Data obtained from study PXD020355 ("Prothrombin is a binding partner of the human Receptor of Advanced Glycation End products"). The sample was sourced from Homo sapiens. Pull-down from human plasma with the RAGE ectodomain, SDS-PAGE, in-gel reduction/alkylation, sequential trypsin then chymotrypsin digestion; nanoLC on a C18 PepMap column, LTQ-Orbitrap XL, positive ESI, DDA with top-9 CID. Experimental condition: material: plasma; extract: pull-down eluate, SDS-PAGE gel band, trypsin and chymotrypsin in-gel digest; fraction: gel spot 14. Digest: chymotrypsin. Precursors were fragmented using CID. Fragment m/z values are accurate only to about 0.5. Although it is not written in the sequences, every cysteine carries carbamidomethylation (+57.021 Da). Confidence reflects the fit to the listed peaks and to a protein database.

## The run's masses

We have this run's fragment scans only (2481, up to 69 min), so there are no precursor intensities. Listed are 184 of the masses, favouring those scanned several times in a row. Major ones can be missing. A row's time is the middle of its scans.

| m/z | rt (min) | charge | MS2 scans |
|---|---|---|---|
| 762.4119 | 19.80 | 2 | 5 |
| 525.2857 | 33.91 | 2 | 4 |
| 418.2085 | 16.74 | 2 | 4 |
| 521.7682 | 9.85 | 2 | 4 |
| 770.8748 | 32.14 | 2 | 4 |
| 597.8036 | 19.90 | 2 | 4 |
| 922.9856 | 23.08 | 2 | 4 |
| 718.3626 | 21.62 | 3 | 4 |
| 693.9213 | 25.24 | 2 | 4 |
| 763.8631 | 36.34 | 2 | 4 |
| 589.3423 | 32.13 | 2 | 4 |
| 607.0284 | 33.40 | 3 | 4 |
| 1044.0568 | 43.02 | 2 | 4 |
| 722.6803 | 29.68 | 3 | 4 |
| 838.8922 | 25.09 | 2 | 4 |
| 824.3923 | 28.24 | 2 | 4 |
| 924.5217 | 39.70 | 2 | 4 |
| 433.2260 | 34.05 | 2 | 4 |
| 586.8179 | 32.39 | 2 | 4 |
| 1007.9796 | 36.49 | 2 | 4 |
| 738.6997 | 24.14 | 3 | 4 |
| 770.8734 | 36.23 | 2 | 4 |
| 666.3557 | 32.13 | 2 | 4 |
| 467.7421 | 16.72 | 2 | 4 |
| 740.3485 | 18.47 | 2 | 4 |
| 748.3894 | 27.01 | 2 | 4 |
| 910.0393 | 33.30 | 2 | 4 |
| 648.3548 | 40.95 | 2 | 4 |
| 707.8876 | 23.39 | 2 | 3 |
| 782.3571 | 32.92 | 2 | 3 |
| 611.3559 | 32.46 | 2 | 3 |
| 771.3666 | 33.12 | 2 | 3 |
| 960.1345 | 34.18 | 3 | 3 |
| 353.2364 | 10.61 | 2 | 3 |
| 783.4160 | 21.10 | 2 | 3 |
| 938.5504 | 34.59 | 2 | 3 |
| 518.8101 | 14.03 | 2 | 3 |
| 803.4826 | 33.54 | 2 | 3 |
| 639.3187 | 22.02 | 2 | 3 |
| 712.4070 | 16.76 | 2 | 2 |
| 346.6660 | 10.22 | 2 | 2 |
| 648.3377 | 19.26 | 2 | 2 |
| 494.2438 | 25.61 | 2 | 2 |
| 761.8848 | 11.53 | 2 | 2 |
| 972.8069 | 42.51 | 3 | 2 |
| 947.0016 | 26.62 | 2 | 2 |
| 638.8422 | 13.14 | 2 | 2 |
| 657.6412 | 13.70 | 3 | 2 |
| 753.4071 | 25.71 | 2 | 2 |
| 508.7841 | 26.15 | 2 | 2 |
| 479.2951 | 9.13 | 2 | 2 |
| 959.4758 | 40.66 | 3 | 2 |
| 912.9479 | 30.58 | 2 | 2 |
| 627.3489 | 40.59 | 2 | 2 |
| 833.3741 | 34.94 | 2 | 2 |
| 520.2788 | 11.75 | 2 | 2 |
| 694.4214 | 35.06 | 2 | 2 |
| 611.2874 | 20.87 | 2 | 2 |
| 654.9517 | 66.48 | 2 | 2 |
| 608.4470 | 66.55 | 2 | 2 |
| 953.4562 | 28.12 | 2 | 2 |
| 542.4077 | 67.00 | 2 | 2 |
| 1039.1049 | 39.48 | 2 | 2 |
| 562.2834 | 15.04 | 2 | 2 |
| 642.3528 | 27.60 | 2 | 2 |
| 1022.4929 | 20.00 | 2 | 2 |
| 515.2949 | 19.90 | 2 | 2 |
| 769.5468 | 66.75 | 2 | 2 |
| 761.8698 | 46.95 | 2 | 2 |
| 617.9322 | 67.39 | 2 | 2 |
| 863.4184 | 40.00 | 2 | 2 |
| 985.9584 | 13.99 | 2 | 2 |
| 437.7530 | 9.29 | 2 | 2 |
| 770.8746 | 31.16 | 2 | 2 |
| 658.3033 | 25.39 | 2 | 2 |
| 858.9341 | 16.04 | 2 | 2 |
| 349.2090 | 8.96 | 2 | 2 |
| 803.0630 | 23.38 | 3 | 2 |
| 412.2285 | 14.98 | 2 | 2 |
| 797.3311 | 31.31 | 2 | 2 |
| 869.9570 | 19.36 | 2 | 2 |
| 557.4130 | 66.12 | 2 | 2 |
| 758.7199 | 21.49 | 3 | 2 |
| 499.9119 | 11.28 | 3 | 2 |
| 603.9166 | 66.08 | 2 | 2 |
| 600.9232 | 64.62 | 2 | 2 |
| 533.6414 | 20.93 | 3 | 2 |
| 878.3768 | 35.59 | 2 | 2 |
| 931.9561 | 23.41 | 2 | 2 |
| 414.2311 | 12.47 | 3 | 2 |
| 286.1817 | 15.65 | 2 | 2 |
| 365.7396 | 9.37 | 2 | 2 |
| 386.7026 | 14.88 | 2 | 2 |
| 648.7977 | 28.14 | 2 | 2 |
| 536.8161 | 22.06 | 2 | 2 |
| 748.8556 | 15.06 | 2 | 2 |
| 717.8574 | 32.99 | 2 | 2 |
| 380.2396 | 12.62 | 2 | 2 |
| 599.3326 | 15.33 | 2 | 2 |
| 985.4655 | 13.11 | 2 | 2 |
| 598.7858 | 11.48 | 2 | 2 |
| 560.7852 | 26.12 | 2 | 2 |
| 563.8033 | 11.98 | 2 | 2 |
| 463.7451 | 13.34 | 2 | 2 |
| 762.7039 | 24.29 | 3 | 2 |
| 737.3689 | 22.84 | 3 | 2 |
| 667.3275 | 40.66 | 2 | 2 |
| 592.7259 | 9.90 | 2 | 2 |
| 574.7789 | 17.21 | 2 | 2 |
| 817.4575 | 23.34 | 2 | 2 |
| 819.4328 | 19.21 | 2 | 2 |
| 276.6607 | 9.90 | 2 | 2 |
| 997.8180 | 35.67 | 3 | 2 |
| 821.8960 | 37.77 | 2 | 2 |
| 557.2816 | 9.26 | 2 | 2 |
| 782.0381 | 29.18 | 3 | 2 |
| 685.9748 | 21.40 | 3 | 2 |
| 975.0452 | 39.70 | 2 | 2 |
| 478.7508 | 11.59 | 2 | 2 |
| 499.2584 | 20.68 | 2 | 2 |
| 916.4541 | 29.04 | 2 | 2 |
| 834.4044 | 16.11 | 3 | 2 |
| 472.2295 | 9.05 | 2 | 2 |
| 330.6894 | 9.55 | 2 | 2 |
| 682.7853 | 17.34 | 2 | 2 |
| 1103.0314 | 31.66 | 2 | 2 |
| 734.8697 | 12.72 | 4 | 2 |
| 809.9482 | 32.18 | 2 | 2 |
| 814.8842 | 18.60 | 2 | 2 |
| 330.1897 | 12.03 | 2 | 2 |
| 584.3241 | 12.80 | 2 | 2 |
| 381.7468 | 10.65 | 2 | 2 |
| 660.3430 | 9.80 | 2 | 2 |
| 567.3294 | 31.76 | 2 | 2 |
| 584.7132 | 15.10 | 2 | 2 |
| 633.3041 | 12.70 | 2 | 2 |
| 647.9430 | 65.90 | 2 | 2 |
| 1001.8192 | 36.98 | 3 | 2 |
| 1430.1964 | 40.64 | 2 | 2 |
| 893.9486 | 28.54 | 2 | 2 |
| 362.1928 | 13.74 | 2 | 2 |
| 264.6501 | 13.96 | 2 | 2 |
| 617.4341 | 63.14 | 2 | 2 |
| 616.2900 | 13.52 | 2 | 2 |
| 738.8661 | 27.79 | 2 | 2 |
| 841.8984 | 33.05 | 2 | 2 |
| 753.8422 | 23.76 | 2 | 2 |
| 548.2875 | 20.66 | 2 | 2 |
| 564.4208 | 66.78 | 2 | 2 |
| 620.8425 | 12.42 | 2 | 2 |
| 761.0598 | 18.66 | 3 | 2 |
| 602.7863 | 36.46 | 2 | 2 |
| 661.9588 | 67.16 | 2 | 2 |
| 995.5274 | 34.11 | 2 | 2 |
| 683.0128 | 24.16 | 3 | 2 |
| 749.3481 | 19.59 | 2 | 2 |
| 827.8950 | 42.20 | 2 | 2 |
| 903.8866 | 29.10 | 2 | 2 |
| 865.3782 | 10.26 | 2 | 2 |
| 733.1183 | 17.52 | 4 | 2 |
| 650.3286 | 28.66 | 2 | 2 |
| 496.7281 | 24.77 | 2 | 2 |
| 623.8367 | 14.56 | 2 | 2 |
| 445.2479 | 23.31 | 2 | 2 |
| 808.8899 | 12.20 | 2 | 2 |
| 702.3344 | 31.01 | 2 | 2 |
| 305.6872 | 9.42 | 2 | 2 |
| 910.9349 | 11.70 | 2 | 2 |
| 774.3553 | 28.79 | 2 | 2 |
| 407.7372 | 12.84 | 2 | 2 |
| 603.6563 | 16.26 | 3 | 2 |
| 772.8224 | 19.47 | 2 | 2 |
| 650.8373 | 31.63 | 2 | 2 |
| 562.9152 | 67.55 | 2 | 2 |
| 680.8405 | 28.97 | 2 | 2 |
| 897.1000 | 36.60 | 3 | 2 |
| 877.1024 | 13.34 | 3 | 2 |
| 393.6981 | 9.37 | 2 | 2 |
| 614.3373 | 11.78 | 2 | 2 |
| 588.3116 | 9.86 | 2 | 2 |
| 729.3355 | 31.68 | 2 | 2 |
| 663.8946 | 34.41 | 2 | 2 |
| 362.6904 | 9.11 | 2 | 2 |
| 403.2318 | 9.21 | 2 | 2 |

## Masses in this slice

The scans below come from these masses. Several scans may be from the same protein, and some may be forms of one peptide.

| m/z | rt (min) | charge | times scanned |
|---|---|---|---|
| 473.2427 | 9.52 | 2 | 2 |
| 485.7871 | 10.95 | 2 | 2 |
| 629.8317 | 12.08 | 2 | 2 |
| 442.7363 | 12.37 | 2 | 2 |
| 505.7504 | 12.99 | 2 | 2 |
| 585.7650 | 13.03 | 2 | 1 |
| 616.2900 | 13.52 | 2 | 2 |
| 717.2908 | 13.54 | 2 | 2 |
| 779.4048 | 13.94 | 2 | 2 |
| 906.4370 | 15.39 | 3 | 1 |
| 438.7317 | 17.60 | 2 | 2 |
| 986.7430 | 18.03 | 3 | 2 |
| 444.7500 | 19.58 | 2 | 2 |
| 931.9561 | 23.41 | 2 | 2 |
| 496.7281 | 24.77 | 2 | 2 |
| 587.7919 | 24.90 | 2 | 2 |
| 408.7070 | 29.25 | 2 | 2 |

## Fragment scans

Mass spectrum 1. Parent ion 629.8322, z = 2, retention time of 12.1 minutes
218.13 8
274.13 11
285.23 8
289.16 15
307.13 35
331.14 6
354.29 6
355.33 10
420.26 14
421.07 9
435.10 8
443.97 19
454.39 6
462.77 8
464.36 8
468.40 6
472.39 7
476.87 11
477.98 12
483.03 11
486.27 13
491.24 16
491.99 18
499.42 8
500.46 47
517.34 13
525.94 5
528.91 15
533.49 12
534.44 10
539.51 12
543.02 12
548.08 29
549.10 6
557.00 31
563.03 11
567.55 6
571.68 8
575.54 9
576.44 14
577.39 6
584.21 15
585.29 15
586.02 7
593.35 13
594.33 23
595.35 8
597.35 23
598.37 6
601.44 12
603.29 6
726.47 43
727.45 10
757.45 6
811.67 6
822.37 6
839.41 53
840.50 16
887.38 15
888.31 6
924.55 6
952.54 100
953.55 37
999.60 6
Peak labels: {"y3": 307.13, "y4": 420.26, "y5": 533.49, "y8": 887.38, "b2": 285.23, "b5": 597.35, "b6": 726.47, "b7": 839.41, "b8": 952.54, "b9++": 557.00, "y3-H2O": 289.16, "b3-H2O": 354.29, "b3-NH3": 355.33, "b7-NH3": 822.37, "a8": 924.55, "b5 isotope": 598.37, "b6 isotope": 727.45, "b7 isotope": 840.50, "y8 isotope": 888.31, "b8 isotope": 953.55}
Rank 1: RKSPQELLCGA (near certain, 99%)
From: Prothrombin (F2, P00734)

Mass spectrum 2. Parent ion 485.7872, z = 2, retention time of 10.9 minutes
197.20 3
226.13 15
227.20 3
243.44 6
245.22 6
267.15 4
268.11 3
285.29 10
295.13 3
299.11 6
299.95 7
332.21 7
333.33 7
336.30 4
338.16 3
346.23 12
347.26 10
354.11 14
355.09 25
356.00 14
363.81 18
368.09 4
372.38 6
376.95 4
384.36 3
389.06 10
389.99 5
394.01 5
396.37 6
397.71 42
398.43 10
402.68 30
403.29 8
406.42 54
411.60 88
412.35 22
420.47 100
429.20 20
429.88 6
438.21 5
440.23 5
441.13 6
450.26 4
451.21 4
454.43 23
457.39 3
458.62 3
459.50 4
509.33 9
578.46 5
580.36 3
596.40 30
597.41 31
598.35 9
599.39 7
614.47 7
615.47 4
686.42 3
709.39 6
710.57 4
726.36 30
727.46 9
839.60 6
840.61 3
Relative to scan 1, this peptide measures about 288.09 Da lighter. Shared peaks include that scan's b2, b5, b6 and b7. Shifted by that mass: that scan's y5 to 245.22 (y2 here).
Peak labels: {"y2": 245.22, "y6": 686.42, "b2": 285.29, "b3": 372.38, "b5": 597.41, "b6": 726.36, "b6++": 363.81, "b7": 839.60, "b7++": 420.47, "b2-H2O": 267.15, "b3-H2O": 354.11, "b5-NH3": 580.36, "b6-NH3": 709.39, "b5 isotope": 598.35, "b6 isotope": 727.46, "b7 isotope": 840.61}
Rank 1: RKSPQELL (near certain, 99%)
From: Prothrombin (F2, P00734)

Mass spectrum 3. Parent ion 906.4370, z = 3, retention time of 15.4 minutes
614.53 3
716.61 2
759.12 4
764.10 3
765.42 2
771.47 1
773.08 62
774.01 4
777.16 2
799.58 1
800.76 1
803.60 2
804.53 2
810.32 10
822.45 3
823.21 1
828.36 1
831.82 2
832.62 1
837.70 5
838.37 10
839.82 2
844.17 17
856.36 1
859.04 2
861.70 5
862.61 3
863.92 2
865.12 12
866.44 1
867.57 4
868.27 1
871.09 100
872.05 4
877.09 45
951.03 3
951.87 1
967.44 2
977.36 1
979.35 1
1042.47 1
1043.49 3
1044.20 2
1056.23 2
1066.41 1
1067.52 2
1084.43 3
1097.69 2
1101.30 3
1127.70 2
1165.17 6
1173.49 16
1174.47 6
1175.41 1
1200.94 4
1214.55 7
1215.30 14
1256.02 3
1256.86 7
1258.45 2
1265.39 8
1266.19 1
Peak labels: {"y11": 1173.49, "b12++": 716.61, "b13++": 773.08, "b15++": 871.09, "b16++": 951.03, "b20++": 1165.17, "b21++": 1214.55, "b21+++": 810.32, "b22++": 1265.39, "b22+++": 844.17, "b23+++": 877.09, "y11 isotope": 1174.47}
Rank 1: TTDPTVRRQECSIPVCGQDQVTVA (near certain, 99%)
From: Prothrombin (F2, P00734)

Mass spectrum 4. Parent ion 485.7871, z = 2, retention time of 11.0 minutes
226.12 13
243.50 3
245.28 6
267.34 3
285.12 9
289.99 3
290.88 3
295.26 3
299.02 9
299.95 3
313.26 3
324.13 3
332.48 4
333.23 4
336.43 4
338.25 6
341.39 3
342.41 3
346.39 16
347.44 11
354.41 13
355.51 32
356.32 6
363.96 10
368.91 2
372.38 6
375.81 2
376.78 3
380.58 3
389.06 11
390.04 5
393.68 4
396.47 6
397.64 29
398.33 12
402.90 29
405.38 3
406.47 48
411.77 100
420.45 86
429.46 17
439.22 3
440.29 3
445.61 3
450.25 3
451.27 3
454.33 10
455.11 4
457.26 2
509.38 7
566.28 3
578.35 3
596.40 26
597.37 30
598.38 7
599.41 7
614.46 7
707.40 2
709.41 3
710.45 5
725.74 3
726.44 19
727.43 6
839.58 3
Same precursor as scan 2 and at about the same time. Recurring here: scan 2's b2, b3, b5, b6, b6++, b7, b7++ and y2.
Peak labels: {"y2": 245.28, "b2": 285.12, "b3": 372.38, "b5": 597.37, "b6": 726.44, "b6++": 363.96, "b7": 839.58, "b7++": 420.45, "b2-H2O": 267.34, "b3-H2O": 354.41, "b4-H2O": 451.27, "b6-NH3": 709.41, "b5 isotope": 598.38, "b6 isotope": 727.43}
Rank 1: RKSPQELL (near certain, 98%)
From: Prothrombin (F2, P00734)

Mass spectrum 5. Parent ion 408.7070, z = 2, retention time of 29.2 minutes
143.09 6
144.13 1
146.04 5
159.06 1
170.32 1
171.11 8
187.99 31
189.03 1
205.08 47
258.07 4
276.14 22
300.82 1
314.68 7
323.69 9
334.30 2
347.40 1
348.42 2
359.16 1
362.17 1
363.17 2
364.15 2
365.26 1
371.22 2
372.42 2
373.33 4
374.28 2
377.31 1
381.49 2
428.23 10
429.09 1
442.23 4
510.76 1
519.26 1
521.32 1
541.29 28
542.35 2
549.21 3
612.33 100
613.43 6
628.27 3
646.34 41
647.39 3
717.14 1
Peak labels: {"y1": 205.08, "y2": 276.14, "y4": 549.21, "y5": 646.34, "b2": 171.11, "b4": 428.23, "b5": 541.29, "b6": 612.33, "y2-H2O": 258.07, "y5-H2O": 628.27, "a2": 143.09, "b4 isotope": 429.09, "b5 isotope": 542.35, "b6 isotope": 613.43, "y5 isotope": 647.39}
Rank 1: GLPCLAW (near certain, 99%)
From: Prothrombin (F2, P00734)

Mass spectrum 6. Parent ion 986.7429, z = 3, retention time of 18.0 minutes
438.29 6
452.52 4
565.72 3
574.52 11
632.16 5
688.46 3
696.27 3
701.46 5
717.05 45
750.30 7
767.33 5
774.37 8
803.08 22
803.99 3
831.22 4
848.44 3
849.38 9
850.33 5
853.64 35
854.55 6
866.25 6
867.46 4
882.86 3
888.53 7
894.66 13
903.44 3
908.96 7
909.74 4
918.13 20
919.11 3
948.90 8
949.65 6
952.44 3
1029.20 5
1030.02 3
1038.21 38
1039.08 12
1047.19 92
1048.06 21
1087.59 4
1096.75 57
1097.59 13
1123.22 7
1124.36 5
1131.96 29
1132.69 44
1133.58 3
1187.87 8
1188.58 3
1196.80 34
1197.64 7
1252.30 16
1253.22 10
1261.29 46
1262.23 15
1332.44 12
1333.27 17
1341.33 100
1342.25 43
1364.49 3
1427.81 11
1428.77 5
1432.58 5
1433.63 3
Peak labels: {"y6": 701.46, "y8": 903.44, "y10++": 574.52, "y12++": 688.46, "y13": 1432.58, "y13++": 717.05, "y14++": 774.37, "y15++": 803.08, "y16++": 853.64, "y17++": 918.13, "y19++": 1047.19, "y20++": 1096.75, "y21++": 1131.96, "y22++": 1196.80, "y23++": 1261.29, "y24++": 1341.33, "y24+++": 894.66, "b3": 438.29, "b5": 696.27, "b6": 767.33, "b7": 866.25, "y23-H2O++": 1252.30, "b6-NH3": 750.30, "y22-H2O++ or y22-NH3++": 1187.87, "y24-H2O++ or y24-NH3++": 1332.44, "y13 isotope": 1433.63}
Rank 1: NYCEEAVEEETGDGLDEDSDRAIEGR (near certain, 99%)
From: Prothrombin (F2, P00734)

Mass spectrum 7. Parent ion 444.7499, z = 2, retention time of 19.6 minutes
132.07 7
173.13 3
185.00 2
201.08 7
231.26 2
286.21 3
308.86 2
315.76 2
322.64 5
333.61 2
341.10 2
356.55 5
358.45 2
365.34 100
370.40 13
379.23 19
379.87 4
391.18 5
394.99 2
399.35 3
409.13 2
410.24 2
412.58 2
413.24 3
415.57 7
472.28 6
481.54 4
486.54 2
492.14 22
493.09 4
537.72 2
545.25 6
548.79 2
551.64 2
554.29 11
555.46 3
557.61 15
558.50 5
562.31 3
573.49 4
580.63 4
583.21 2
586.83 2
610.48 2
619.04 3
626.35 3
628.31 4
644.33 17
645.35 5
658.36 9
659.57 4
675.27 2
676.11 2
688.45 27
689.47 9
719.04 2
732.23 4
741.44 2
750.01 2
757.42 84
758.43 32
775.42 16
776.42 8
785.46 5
Peak labels: {"y1": 132.07, "y2": 231.26, "y4": 573.49, "y5": 688.45, "y6": 775.42, "b2": 201.08, "b4": 472.28, "b5": 658.36, "b6": 757.42, "y3-H2O": 399.35, "b6-H2O++": 370.40, "a2": 173.13, "b6++ or y6-H2O++": 379.23, "y5 isotope": 689.47, "b6 isotope": 758.43, "y6 isotope": 776.42}
Rank 1: ISDRWVL (near certain, 99%)
From: Prothrombin (F2, P00734)

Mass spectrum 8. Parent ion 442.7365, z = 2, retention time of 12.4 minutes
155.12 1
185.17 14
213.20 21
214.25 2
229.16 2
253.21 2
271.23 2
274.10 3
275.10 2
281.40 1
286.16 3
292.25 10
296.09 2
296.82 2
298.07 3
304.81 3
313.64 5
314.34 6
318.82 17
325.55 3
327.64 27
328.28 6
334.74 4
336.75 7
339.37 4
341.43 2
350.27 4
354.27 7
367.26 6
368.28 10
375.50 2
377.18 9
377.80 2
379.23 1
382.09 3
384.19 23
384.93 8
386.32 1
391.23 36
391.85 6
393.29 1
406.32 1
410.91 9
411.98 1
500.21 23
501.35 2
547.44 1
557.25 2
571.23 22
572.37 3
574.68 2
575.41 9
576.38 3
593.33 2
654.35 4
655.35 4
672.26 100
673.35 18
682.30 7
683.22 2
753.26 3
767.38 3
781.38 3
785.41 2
Peak labels: {"y2": 292.25, "y4": 500.21, "y5": 571.23, "y6": 672.26, "b2": 213.20, "b3": 314.34, "b6": 593.33, "b7": 753.26, "b7++": 377.18, "y2-H2O": 274.10, "y6-H2O": 654.35, "y6-H2O++": 327.64, "y7-H2O": 767.38, "y7-H2O++": 384.19, "b4-H2O": 367.26, "b6-H2O": 575.41, "a2": 185.17, "y4 isotope": 501.35, "y5 isotope": 572.37, "b6-H2O isotope": 576.38, "y6 isotope": 673.35}
Rank 1: VLTAAHCL (near certain, 99%)
From: Prothrombin (F2, P00734) (or a close relative)

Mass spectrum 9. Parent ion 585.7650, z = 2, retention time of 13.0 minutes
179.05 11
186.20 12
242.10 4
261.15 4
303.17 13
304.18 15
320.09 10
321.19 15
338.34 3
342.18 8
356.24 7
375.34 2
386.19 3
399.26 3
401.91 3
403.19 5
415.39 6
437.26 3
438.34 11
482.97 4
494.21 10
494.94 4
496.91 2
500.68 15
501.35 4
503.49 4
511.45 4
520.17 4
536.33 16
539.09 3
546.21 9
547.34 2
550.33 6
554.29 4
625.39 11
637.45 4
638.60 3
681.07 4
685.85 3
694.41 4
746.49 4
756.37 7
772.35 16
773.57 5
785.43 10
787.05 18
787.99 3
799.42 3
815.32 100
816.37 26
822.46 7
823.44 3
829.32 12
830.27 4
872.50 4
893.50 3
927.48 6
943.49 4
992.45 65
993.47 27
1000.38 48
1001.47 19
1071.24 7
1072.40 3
Peak labels: {"y1": 179.05, "y2": 342.18, "y3": 399.26, "y4": 546.21, "y7": 815.32, "y8": 943.49, "y9": 1000.38, "y9++": 500.68, "y10++": 536.33, "b4": 356.24, "b7": 625.39, "b8": 772.35, "b9": 829.32, "b10": 992.45, "b4-H2O": 338.34, "y4 isotope": 547.34, "y7 isotope": 816.37, "b9 isotope": 830.27, "b10 isotope": 993.47, "y9 isotope": 1001.47}
Rank 1: VAGKPGDFGYC (near certain, 99%)
From: Prothrombin (F2, P00734)

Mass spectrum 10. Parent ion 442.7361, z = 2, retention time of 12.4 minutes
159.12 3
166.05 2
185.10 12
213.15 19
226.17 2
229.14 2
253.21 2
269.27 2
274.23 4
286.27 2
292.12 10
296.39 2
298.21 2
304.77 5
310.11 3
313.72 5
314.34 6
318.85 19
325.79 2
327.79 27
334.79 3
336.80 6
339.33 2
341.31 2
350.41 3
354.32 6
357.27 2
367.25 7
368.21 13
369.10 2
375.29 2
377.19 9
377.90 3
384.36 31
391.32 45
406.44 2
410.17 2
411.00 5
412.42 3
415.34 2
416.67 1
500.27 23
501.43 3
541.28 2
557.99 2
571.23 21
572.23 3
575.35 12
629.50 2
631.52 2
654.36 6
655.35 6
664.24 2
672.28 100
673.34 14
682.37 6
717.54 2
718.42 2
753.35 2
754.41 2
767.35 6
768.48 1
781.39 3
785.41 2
Same precursor as scan 8 and at about the same time. Recurring here: scan 8's b2, b3, b7, b7++, y2, y4, y5 and y6.
Peak labels: {"y2": 292.12, "y4": 500.27, "y5": 571.23, "y6": 672.28, "y6++": 336.80, "b2": 213.15, "b3": 314.34, "b7": 753.35, "b7++": 377.19, "y6-H2O": 654.36, "y6-H2O++": 327.79, "y7-H2O": 767.35, "y7-H2O++": 384.36, "b4-H2O": 367.25, "b6-H2O": 575.35, "a2": 185.10, "b4-NH3 or b7-H2O++": 368.21, "y4 isotope": 501.43, "y5 isotope": 572.23, "y6 isotope": 673.34, "y7-H2O isotope": 768.48}
Rank 1: VLTAAHCL (near certain, 99%)
From: Prothrombin (F2, P00734) (or a close relative)

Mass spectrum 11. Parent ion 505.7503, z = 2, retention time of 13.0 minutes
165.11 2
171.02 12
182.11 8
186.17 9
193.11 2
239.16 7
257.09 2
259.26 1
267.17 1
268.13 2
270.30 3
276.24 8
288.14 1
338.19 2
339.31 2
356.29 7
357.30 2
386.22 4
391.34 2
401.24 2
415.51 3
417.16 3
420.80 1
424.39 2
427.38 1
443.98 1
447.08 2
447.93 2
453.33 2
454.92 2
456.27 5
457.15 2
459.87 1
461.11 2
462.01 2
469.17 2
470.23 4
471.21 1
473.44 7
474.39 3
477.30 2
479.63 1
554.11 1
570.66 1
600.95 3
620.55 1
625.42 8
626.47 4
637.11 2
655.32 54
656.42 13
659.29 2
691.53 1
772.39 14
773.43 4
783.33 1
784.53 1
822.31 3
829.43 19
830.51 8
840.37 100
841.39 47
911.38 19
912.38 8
Compared with scan 9, this peptide measures about 160.03 Da lighter. The peaks in common include scan 9's b4, b7, b8 and b9. Shifted by that mass: that scan's y2 to 182.11 (y1 here), y3 to 239.16 (y2 here), y4 to 386.22 (y3 here), y7 to 655.32 (y6 here), y9 to 840.37 (y8 here).
Peak labels: {"y1": 182.11, "y2": 239.16, "y3": 386.22, "y6": 655.32, "y8": 840.37, "y9": 911.38, "y9++": 456.27, "b2": 171.02, "b4": 356.29, "b7": 625.42, "b8": 772.39, "b9": 829.43, "y8-H2O": 822.31, "b4 isotope": 357.30, "b7 isotope": 626.47, "y6 isotope": 656.42, "b8 isotope": 773.43, "b9 isotope": 830.51, "y8 isotope": 841.39, "y9 isotope": 912.38}
Rank 1: VAGKPGDFGY (near certain, 99%)
From: Prothrombin (F2, P00734)

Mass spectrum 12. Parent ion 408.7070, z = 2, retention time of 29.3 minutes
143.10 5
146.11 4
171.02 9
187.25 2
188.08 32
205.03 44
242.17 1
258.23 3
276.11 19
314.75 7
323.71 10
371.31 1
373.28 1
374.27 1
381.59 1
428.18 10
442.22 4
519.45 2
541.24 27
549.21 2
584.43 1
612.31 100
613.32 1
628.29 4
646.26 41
Same precursor as scan 5 and at about the same time. The peaks in common include that scan's b2, b4, b5, b6, y1, y2, y4 and y5.
Peak labels: {"y1": 205.03, "y2": 276.11, "y4": 549.21, "y5": 646.26, "b2": 171.02, "b4": 428.18, "b5": 541.24, "b6": 612.31, "y1-NH3": 188.08, "y2-H2O": 258.23, "y5-H2O": 628.29, "a2": 143.10, "b6 isotope": 613.32}
Rank 1: GLPCLAW (near certain, 99%)
From: Prothrombin (F2, P00734)

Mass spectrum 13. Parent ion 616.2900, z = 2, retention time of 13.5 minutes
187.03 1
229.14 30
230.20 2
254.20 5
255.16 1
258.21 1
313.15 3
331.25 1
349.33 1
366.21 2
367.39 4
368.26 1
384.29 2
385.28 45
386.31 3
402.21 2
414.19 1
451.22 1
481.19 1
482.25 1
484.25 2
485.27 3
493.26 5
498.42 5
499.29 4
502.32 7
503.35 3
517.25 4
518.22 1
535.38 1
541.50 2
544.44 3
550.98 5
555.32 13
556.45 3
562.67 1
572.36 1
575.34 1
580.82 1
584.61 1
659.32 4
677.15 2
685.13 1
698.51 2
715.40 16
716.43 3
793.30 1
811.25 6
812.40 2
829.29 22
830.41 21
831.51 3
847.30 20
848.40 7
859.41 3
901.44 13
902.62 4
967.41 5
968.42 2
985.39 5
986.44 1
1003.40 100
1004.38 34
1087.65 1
Peak labels: {"y2": 229.14, "y3": 385.28, "y4": 498.42, "y5": 555.32, "y6": 715.40, "y7": 830.41, "y8": 901.44, "y10++": 544.44, "b6": 517.25, "b7": 677.15, "b9": 847.30, "b10": 1003.40, "b4-H2O": 313.15, "b5-H2O": 384.29, "b7-H2O": 659.32, "b9-H2O": 829.29, "b10-H2O": 985.39, "y3 isotope": 386.31, "b6 isotope": 518.22, "y5 isotope": 556.45, "y6 isotope": 716.43, "y7 isotope": 831.51, "b9 isotope": 848.40, "y8 isotope": 902.62, "b10 isotope": 1004.38}
Rank 1: GSGEADCGLRPL (near certain, 99%)
From: Prothrombin (F2, P00734)

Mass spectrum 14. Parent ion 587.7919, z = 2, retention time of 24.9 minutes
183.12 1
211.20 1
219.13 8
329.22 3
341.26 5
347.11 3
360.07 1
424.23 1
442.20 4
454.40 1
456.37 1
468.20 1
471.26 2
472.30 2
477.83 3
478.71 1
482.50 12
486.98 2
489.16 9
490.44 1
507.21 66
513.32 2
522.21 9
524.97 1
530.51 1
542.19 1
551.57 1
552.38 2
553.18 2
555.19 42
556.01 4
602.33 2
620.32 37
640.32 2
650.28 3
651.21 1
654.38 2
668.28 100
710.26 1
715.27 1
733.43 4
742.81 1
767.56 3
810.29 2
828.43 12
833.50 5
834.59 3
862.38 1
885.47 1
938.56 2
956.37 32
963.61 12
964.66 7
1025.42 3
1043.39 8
Peak labels: {"y2": 219.13, "y4": 347.11, "y5": 507.21, "y6": 620.32, "y7": 733.43, "b4": 442.20, "b5": 555.19, "b6": 668.28, "b7": 828.43, "b9": 956.37, "b10": 1043.39, "y4-H2O": 329.22, "y5-H2O": 489.16, "b6-H2O": 650.28, "b9-H2O": 938.56, "b10-H2O": 1025.42, "b5 isotope": 556.01, "b6-H2O isotope": 651.21}
Rank 1: SPQELLCGASL (near certain, 99%)
From: Prothrombin (F2, P00734)

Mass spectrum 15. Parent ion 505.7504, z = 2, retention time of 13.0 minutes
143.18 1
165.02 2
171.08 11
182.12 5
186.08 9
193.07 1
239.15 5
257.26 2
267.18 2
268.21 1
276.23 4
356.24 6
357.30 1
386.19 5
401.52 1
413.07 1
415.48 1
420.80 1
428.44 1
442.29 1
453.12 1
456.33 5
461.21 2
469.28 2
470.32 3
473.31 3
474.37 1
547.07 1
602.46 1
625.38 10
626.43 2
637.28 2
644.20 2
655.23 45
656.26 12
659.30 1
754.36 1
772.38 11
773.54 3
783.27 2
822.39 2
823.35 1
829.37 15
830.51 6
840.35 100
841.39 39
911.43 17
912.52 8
Same precursor as scan 11 and at about the same time. The peaks in common include scan 11's b9, y1, y2, y3, y6, y8, y9 and y9++.
Peak labels: {"y1": 182.12, "y2": 239.15, "y3": 386.19, "y6": 655.23, "y7": 783.27, "y8": 840.35, "y9": 911.43, "y9++": 456.33, "b2": 171.08, "b4": 356.24, "b7": 625.38, "b8": 772.38, "b9": 829.37, "y8-H2O": 822.39, "b4 isotope": 357.30, "b7 isotope": 626.43, "y6 isotope": 656.26, "b8 isotope": 773.54, "b9 isotope": 830.51, "y8 isotope": 841.39, "y9 isotope": 912.52}
Rank 1: VAGKPGDFGY (near certain, 99%)
From: Prothrombin (F2, P00734)

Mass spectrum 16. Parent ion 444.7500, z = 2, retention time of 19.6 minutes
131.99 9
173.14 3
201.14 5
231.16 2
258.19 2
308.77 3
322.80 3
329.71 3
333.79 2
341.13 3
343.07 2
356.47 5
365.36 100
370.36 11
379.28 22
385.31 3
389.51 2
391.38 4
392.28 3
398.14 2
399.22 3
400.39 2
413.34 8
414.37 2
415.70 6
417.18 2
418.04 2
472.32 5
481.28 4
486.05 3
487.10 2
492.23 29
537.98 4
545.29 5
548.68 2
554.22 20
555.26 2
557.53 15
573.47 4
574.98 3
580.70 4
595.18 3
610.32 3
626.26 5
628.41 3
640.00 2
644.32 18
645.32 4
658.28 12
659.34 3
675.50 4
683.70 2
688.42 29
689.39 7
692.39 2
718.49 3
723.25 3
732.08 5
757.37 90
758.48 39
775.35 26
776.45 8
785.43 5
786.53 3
The same precursor as scan 7 and at about the same time. The peaks in common include scan 7's b2, b4, b5, b6, y1, y2, y5 and y6.
Peak labels: {"y1": 131.99, "y2": 231.16, "y3": 417.18, "y5": 688.42, "y6": 775.35, "b2": 201.14, "b4": 472.32, "b5": 658.28, "b6": 757.37, "y3-H2O": 399.22, "b6-H2O++": 370.36, "a2": 173.14, "b6++ or y6-H2O++": 379.28, "b5 isotope": 659.34, "y5 isotope": 689.39, "b6 isotope": 758.48, "y6 isotope": 776.45}
Rank 1: ISDRWVL (near certain, 99%)
From: Prothrombin (F2, P00734)

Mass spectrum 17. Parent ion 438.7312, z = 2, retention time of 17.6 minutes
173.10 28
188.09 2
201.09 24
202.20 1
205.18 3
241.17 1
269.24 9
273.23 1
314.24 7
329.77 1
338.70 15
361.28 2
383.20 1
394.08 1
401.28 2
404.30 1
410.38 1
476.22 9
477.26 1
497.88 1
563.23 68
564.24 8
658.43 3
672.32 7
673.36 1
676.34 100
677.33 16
Peak labels: {"y1": 205.18, "y3": 476.22, "y4": 563.23, "y5": 676.34, "y5++": 338.70, "b2": 201.09, "b3": 314.24, "b4": 401.28, "b6": 672.32, "y5-H2O": 658.43, "a2": 173.10, "y3 isotope": 477.26, "y4 isotope": 564.24, "b6 isotope": 673.36, "y5 isotope": 677.33}
Rank 1: SLISDRW (near certain, 99%)
From: Prothrombin (F2, P00734)

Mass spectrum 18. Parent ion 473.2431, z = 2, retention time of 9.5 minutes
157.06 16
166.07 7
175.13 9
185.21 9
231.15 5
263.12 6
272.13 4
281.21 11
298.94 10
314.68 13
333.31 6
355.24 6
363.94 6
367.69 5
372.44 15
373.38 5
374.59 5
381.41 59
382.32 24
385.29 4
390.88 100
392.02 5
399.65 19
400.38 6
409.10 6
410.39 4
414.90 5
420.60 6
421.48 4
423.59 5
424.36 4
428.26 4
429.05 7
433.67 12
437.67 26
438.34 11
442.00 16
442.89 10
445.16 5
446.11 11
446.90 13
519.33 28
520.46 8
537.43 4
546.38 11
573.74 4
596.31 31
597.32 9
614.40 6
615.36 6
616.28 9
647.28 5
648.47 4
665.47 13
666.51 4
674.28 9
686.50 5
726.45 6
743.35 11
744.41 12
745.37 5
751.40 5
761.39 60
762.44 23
Peak labels: {"y1": 166.07, "y2": 281.21, "y3": 409.10, "y4": 546.38, "y5": 674.28, "y6": 761.39, "y6++": 381.41, "b2": 185.21, "b3": 272.13, "b4": 400.38, "b5": 537.43, "b6": 665.47, "b7++": 390.88, "y2-H2O": 263.12, "y6-H2O": 743.35, "y6-NH3": 744.41, "b5-H2O": 519.33, "a2": 157.06, "b6 isotope": 666.51, "y6-NH3 isotope": 745.37}
Rank 1: ALSKHQDF (near certain, 99%)
From: Prothrombin (F2, P00734)

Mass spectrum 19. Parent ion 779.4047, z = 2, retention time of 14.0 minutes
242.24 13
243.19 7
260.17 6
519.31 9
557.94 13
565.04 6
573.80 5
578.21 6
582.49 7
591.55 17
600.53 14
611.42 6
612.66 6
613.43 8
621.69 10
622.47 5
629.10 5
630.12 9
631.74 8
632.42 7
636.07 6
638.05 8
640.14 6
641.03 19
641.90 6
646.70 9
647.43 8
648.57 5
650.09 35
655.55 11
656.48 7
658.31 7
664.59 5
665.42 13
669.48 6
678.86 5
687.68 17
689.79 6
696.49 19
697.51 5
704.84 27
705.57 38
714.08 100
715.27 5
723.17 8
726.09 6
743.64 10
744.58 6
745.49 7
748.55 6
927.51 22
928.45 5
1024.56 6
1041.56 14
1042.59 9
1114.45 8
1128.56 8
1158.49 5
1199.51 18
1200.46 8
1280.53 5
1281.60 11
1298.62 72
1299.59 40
Compared with scan 18, the neutral mass is about 612.32 Da heavier. The peaks in common include that scan's b6. Moved by the same mass, divided by the ion's charge: scan 18's y4 to 1158.49 (y10 here), y6++ to 687.68 (y12++ here).
Peak labels: {"y2": 260.17, "y10": 1158.49, "y12++": 687.68, "b6": 665.42, "b8": 927.51, "b9": 1041.56, "b10": 1128.56, "b11": 1199.51, "b11++": 600.53, "b12": 1298.62, "b12++": 650.09, "b13++": 714.08, "y2-H2O": 242.24, "y6-H2O": 613.43, "b5-H2O": 519.31, "b6-H2O": 647.43, "b9-NH3": 1024.56, "b12-NH3": 1281.60, "b8 isotope": 928.45, "b9 isotope": 1042.59, "b11 isotope": 1200.46, "b12 isotope": 1299.59}
Rank 1: ALSKHQDFNSAVQL (near certain, 99%)
From: Prothrombin (F2, P00734)

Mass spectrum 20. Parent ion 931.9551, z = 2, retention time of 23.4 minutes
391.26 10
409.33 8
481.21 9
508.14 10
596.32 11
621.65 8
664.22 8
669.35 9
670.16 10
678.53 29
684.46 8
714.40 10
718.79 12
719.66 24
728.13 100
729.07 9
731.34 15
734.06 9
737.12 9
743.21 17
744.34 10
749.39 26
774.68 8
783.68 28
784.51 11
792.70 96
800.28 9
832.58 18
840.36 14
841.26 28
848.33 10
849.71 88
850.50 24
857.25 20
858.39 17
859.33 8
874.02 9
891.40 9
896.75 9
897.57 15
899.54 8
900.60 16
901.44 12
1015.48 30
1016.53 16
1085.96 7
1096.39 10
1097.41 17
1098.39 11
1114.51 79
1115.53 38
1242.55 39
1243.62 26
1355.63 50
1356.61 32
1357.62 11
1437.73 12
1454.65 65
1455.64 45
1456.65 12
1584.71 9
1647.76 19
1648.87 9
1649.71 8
Peak labels: {"y3": 409.33, "y4": 508.14, "y6": 749.39, "y7": 848.33, "y14": 1647.76, "b4": 481.21, "b5": 596.32, "b6": 743.21, "b7": 857.25, "b9": 1015.48, "b10": 1114.51, "b11": 1242.55, "b12": 1355.63, "b12++": 678.53, "b13": 1454.65, "b13++": 728.13, "b14++": 792.70, "b15++": 849.71, "y6-H2O": 731.34, "b7-NH3": 840.36, "b10-NH3": 1097.41, "b13-NH3": 1437.73, "b6 isotope": 744.34, "b9 isotope": 1016.53, "b10-NH3 isotope": 1098.39, "b10 isotope": 1115.53, "b11 isotope": 1243.62, "b12 isotope": 1356.61, "b13 isotope": 1455.64, "y14 isotope": 1648.87}
Rank 1: SKHQDFNSAVQLVENF (near certain, 99%)
From: Prothrombin (F2, P00734)

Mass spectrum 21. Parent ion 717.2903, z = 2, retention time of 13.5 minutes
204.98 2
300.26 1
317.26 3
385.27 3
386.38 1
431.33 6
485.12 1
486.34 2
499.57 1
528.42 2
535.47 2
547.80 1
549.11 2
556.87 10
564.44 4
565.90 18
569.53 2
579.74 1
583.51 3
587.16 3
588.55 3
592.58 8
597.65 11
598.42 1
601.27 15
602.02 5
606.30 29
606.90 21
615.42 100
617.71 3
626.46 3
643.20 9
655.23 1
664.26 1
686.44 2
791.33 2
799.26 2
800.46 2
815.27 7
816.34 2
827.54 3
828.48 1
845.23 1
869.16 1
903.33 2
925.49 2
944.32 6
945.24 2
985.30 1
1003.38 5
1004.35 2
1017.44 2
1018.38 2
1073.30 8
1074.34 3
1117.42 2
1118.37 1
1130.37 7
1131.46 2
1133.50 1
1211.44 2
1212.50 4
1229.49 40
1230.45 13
Peak labels: {"y1": 204.98, "y9": 1003.38, "y10": 1117.42, "b2": 317.26, "b5": 643.20, "b7": 815.27, "b8": 944.32, "b9": 1073.30, "b10": 1130.37, "b10++": 565.90, "b11": 1229.49, "b11++": 615.42, "y5-H2O": 601.27, "b10-H2O++": 556.87, "b11-H2O": 1211.44, "b11-NH3": 1212.50, "b11-H2O++": 606.30, "b7 isotope": 816.34, "b8 isotope": 945.24, "y9 isotope": 1004.35, "b9 isotope": 1074.34, "y10 isotope": 1118.37, "b10 isotope": 1131.46, "b11 isotope": 1230.45}
Rank 1: CRNPDGDEEGVW (near certain, 99%)
From: Prothrombin (F2, P00734)

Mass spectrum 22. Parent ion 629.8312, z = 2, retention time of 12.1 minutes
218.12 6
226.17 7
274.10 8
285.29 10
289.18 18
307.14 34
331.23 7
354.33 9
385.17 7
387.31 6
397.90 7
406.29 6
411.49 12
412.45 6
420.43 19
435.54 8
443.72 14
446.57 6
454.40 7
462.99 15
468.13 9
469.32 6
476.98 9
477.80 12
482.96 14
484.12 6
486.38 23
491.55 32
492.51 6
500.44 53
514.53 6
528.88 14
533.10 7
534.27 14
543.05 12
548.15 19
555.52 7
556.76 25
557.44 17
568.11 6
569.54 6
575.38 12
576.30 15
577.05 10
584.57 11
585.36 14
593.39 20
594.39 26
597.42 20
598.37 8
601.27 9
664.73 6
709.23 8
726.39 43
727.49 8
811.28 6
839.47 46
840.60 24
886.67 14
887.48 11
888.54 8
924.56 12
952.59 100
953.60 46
Same precursor as scan 1 and at about the same time. Shared peaks include that scan's b2, b5, b6, b7, b8, y3 and y8.
Peak labels: {"y3": 307.14, "y8": 887.48, "b2": 285.29, "b4": 469.32, "b5": 597.42, "b6": 726.39, "b7": 839.47, "b8": 952.59, "b8++": 476.98, "b10++": 585.36, "y3-H2O": 289.18, "b3-H2O": 354.33, "a8": 924.56, "b5 isotope": 598.37, "b6 isotope": 727.49, "b7 isotope": 840.60, "b8 isotope": 953.60}
Rank 1: RKSPQELLCGA (near certain, 99%)
From: Prothrombin (F2, P00734)

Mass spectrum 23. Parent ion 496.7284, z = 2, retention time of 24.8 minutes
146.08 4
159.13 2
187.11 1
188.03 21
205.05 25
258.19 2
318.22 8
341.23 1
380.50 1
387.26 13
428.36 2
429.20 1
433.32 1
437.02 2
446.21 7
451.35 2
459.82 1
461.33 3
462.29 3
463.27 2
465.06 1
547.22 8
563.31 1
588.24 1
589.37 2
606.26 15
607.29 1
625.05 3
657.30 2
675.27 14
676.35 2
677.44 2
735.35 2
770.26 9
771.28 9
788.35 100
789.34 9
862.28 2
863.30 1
Peak labels: {"y1": 205.05, "y2": 318.22, "y3": 446.21, "y4": 606.26, "y5": 735.35, "b3": 258.19, "b4": 387.26, "b5": 547.22, "b6": 675.27, "b7": 788.35, "y1-NH3": 188.03, "y4-NH3": 589.37, "b6-H2O": 657.30, "b7-H2O": 770.26, "imm. W": 159.13, "y4 isotope": 607.29, "b6 isotope": 676.35, "b7 isotope": 789.34}
Rank 1: SGIECQLW (near certain, 99%)
From: Prothrombin (F2, P00734)

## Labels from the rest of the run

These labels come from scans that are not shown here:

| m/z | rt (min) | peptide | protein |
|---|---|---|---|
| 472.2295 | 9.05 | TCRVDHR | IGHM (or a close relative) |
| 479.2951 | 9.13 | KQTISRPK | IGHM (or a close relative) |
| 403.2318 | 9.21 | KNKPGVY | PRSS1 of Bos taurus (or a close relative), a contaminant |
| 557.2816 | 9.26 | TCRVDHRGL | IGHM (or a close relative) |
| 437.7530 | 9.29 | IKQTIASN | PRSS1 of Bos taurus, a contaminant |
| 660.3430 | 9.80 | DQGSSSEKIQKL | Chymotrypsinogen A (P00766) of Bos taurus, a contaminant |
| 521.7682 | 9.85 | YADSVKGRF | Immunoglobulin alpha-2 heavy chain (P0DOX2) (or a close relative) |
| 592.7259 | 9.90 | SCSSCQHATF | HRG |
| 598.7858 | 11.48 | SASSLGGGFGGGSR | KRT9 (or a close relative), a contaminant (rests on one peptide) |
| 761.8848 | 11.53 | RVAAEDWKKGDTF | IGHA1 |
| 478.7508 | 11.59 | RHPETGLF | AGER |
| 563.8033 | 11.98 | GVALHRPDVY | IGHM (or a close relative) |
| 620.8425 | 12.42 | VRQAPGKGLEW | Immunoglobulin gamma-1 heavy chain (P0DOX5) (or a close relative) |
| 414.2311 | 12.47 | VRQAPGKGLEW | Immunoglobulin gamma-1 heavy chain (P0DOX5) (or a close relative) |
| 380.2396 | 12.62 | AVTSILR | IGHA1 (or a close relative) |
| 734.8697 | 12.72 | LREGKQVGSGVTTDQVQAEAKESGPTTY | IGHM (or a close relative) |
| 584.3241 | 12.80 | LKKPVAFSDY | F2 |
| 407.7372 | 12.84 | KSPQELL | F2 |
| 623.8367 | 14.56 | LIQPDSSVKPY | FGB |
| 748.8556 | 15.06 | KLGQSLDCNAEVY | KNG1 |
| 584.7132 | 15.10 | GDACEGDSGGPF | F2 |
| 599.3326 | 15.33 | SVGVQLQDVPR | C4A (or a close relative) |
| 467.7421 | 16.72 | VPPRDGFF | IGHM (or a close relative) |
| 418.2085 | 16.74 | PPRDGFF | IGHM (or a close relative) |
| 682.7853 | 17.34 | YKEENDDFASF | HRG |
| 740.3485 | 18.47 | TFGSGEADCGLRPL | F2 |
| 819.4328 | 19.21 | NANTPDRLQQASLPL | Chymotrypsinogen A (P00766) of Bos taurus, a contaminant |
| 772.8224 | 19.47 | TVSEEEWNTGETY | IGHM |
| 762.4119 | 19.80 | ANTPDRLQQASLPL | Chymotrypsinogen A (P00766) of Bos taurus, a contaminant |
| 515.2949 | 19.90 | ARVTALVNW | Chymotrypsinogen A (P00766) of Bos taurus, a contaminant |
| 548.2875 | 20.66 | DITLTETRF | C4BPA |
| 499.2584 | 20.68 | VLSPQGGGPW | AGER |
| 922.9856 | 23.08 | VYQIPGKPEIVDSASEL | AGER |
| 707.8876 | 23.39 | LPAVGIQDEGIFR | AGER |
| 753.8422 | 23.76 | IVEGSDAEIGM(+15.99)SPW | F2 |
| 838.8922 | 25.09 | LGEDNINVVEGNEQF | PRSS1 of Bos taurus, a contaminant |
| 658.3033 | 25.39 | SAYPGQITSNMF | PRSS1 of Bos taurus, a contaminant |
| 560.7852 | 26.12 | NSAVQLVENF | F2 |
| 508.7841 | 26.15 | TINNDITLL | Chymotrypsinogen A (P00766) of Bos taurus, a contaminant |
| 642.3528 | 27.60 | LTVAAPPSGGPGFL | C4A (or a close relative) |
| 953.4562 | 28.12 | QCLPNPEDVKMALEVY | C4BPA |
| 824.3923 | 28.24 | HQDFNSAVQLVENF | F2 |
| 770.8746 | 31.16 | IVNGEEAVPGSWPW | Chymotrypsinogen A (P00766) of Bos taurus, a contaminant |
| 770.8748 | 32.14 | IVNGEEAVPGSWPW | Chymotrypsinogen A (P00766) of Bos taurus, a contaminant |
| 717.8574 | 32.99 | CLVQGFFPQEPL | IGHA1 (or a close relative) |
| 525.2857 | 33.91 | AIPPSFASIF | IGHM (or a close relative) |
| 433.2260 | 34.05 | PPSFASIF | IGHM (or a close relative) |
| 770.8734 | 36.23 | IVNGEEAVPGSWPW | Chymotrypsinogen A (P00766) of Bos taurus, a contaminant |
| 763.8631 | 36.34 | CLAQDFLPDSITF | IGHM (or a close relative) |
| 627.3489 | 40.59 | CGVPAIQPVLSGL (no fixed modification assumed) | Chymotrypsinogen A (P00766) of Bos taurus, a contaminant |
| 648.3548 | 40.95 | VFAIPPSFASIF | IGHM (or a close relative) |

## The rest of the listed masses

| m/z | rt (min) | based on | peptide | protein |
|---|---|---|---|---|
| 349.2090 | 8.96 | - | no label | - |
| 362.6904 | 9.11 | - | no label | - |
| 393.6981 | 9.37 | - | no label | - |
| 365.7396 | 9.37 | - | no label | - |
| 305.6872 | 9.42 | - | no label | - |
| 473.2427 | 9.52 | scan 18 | ALSKHQDF | F2 |
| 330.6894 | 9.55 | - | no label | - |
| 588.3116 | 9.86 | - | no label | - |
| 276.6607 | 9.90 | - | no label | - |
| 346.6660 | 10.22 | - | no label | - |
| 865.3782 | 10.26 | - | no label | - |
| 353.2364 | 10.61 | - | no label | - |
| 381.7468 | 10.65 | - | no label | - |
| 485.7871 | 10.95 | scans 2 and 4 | RKSPQELL | F2 |
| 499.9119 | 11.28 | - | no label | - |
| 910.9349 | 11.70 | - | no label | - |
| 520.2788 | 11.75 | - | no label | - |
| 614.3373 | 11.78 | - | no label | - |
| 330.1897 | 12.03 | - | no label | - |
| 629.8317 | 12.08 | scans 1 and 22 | RKSPQELLCGA | F2 |
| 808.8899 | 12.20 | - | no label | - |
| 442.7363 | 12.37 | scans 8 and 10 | VLTAAHCL | F2 (or a close relative) |
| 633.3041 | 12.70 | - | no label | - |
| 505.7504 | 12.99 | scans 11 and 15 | VAGKPGDFGY | F2 |
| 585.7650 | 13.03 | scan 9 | VAGKPGDFGYC | F2 |
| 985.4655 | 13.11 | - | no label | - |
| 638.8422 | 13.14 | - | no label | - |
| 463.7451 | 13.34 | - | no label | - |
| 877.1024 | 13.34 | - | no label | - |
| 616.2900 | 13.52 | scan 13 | GSGEADCGLRPL | F2 |
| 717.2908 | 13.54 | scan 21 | CRNPDGDEEGVW | F2 |
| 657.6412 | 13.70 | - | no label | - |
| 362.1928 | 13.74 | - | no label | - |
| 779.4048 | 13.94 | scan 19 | ALSKHQDFNSAVQL | F2 |
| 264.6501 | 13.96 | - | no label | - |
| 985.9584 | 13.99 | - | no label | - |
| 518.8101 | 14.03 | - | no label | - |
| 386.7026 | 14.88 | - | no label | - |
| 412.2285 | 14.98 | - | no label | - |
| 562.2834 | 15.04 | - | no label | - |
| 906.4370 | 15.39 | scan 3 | TTDPTVRRQECSIPVCGQDQVTVA | F2 |
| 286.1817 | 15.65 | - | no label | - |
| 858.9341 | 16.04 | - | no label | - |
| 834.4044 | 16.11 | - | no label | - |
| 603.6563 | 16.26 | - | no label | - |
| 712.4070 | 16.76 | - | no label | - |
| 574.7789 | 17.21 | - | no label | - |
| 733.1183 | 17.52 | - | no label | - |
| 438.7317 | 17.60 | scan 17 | SLISDRW | F2 |
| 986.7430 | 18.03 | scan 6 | NYCEEAVEEETGDGLDEDSDRAIEGR | F2 |
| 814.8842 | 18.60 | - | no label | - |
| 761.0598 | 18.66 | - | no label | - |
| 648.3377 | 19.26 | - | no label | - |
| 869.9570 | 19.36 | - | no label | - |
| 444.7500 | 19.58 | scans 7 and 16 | ISDRWVL | F2 |
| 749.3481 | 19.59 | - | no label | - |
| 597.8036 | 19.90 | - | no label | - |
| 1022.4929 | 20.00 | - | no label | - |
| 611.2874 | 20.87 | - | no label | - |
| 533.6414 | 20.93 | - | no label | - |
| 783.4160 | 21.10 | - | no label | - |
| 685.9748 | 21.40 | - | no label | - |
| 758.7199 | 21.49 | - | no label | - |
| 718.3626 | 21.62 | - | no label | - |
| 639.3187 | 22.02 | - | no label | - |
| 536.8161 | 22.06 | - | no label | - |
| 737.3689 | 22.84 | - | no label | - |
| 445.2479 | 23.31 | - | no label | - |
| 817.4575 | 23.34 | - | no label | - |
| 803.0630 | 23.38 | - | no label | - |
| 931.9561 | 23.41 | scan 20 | SKHQDFNSAVQLVENF | F2 |
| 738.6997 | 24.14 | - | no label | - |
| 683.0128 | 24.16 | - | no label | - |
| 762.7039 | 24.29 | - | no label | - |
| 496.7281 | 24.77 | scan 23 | SGIECQLW | F2 |
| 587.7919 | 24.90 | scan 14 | SPQELLCGASL | F2 |
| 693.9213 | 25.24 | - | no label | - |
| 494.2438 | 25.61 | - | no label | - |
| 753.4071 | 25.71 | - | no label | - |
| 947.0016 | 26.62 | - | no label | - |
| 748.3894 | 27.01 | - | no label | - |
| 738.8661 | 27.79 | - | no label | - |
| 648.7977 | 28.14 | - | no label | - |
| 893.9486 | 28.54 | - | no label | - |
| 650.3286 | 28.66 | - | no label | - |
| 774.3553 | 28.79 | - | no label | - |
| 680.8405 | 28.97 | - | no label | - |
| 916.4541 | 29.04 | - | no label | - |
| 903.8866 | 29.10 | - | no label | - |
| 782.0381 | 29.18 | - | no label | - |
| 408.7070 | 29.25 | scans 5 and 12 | GLPCLAW | F2 |
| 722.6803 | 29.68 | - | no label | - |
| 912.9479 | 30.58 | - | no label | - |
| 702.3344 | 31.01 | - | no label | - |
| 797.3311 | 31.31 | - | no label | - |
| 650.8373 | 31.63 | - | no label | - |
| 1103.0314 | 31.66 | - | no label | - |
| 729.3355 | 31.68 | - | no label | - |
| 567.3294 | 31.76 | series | probably a PEG-type polymer or detergent, one of a series 44.026 Da apart in neutral mass | - |
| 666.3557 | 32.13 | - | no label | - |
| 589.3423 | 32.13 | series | probably a PEG-type polymer or detergent, one of a series 44.026 Da apart in neutral mass | - |
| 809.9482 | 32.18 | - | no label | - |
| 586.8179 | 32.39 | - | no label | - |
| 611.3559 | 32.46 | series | probably a PEG-type polymer or detergent, one of a series 44.026 Da apart in neutral mass | - |
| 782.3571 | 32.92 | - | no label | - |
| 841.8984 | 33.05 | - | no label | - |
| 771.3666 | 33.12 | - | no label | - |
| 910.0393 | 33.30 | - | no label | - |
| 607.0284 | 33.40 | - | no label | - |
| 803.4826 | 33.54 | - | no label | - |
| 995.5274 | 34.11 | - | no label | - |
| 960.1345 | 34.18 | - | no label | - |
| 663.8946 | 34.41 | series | probably a PEG-type polymer or detergent, one of a series 44.026 Da apart in neutral mass | - |
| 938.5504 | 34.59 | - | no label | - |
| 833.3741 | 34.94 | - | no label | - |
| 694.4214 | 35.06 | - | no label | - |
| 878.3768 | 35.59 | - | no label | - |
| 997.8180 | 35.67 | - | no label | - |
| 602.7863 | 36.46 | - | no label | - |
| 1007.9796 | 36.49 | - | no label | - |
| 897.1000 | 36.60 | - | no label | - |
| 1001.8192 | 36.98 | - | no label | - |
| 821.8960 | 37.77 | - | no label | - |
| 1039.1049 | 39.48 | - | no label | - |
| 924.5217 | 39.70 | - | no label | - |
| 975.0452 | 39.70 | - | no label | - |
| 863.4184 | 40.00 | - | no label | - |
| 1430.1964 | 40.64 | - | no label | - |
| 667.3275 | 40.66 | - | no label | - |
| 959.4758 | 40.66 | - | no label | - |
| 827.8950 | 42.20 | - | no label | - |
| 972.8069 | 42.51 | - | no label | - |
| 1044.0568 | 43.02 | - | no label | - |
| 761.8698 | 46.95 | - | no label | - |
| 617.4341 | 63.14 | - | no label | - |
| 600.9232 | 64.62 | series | probably a PEG-type polymer or detergent, one of a series 44.026 Da apart in neutral mass | - |
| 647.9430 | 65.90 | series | probably a PEG-type polymer or detergent, one of a series 44.026 Da apart in neutral mass | - |
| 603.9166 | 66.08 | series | probably a PEG-type polymer or detergent, one of a series 44.026 Da apart in neutral mass | - |
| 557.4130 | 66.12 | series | probably a PEG-type polymer or detergent, one of a series 44.026 Da apart in neutral mass | - |
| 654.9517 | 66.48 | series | probably a PEG-type polymer or detergent, one of a series 44.026 Da apart in neutral mass | - |
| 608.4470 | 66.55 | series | probably a PEG-type polymer or detergent, one of a series 44.026 Da apart in neutral mass | - |
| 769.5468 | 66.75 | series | probably a PEG-type polymer or detergent, one of a series 44.026 Da apart in neutral mass | - |
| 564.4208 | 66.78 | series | probably a PEG-type polymer or detergent, one of a series 44.026 Da apart in neutral mass | - |
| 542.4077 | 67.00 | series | probably a PEG-type polymer or detergent, one of a series 44.026 Da apart in neutral mass | - |
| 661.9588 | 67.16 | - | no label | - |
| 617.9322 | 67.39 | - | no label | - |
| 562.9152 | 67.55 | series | probably a PEG-type polymer or detergent, one of a series 44.026 Da apart in neutral mass | - |

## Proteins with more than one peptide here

- Scans 1, 2, 3, 4, 5, 6, 7, 8, 9, 10, 11, 12, 13, 14, 15, 16, 17, 18, 19, 20, 21, 22 and 23: 17 peptides of Prothrombin (F2, P00734). These scans cover residues 125-132, 171-194, 231-237, 244-273, 276-286, 289-314, 330-341 and 383-408 of its 622 residues. 1 of the peptides could also come from a close relative.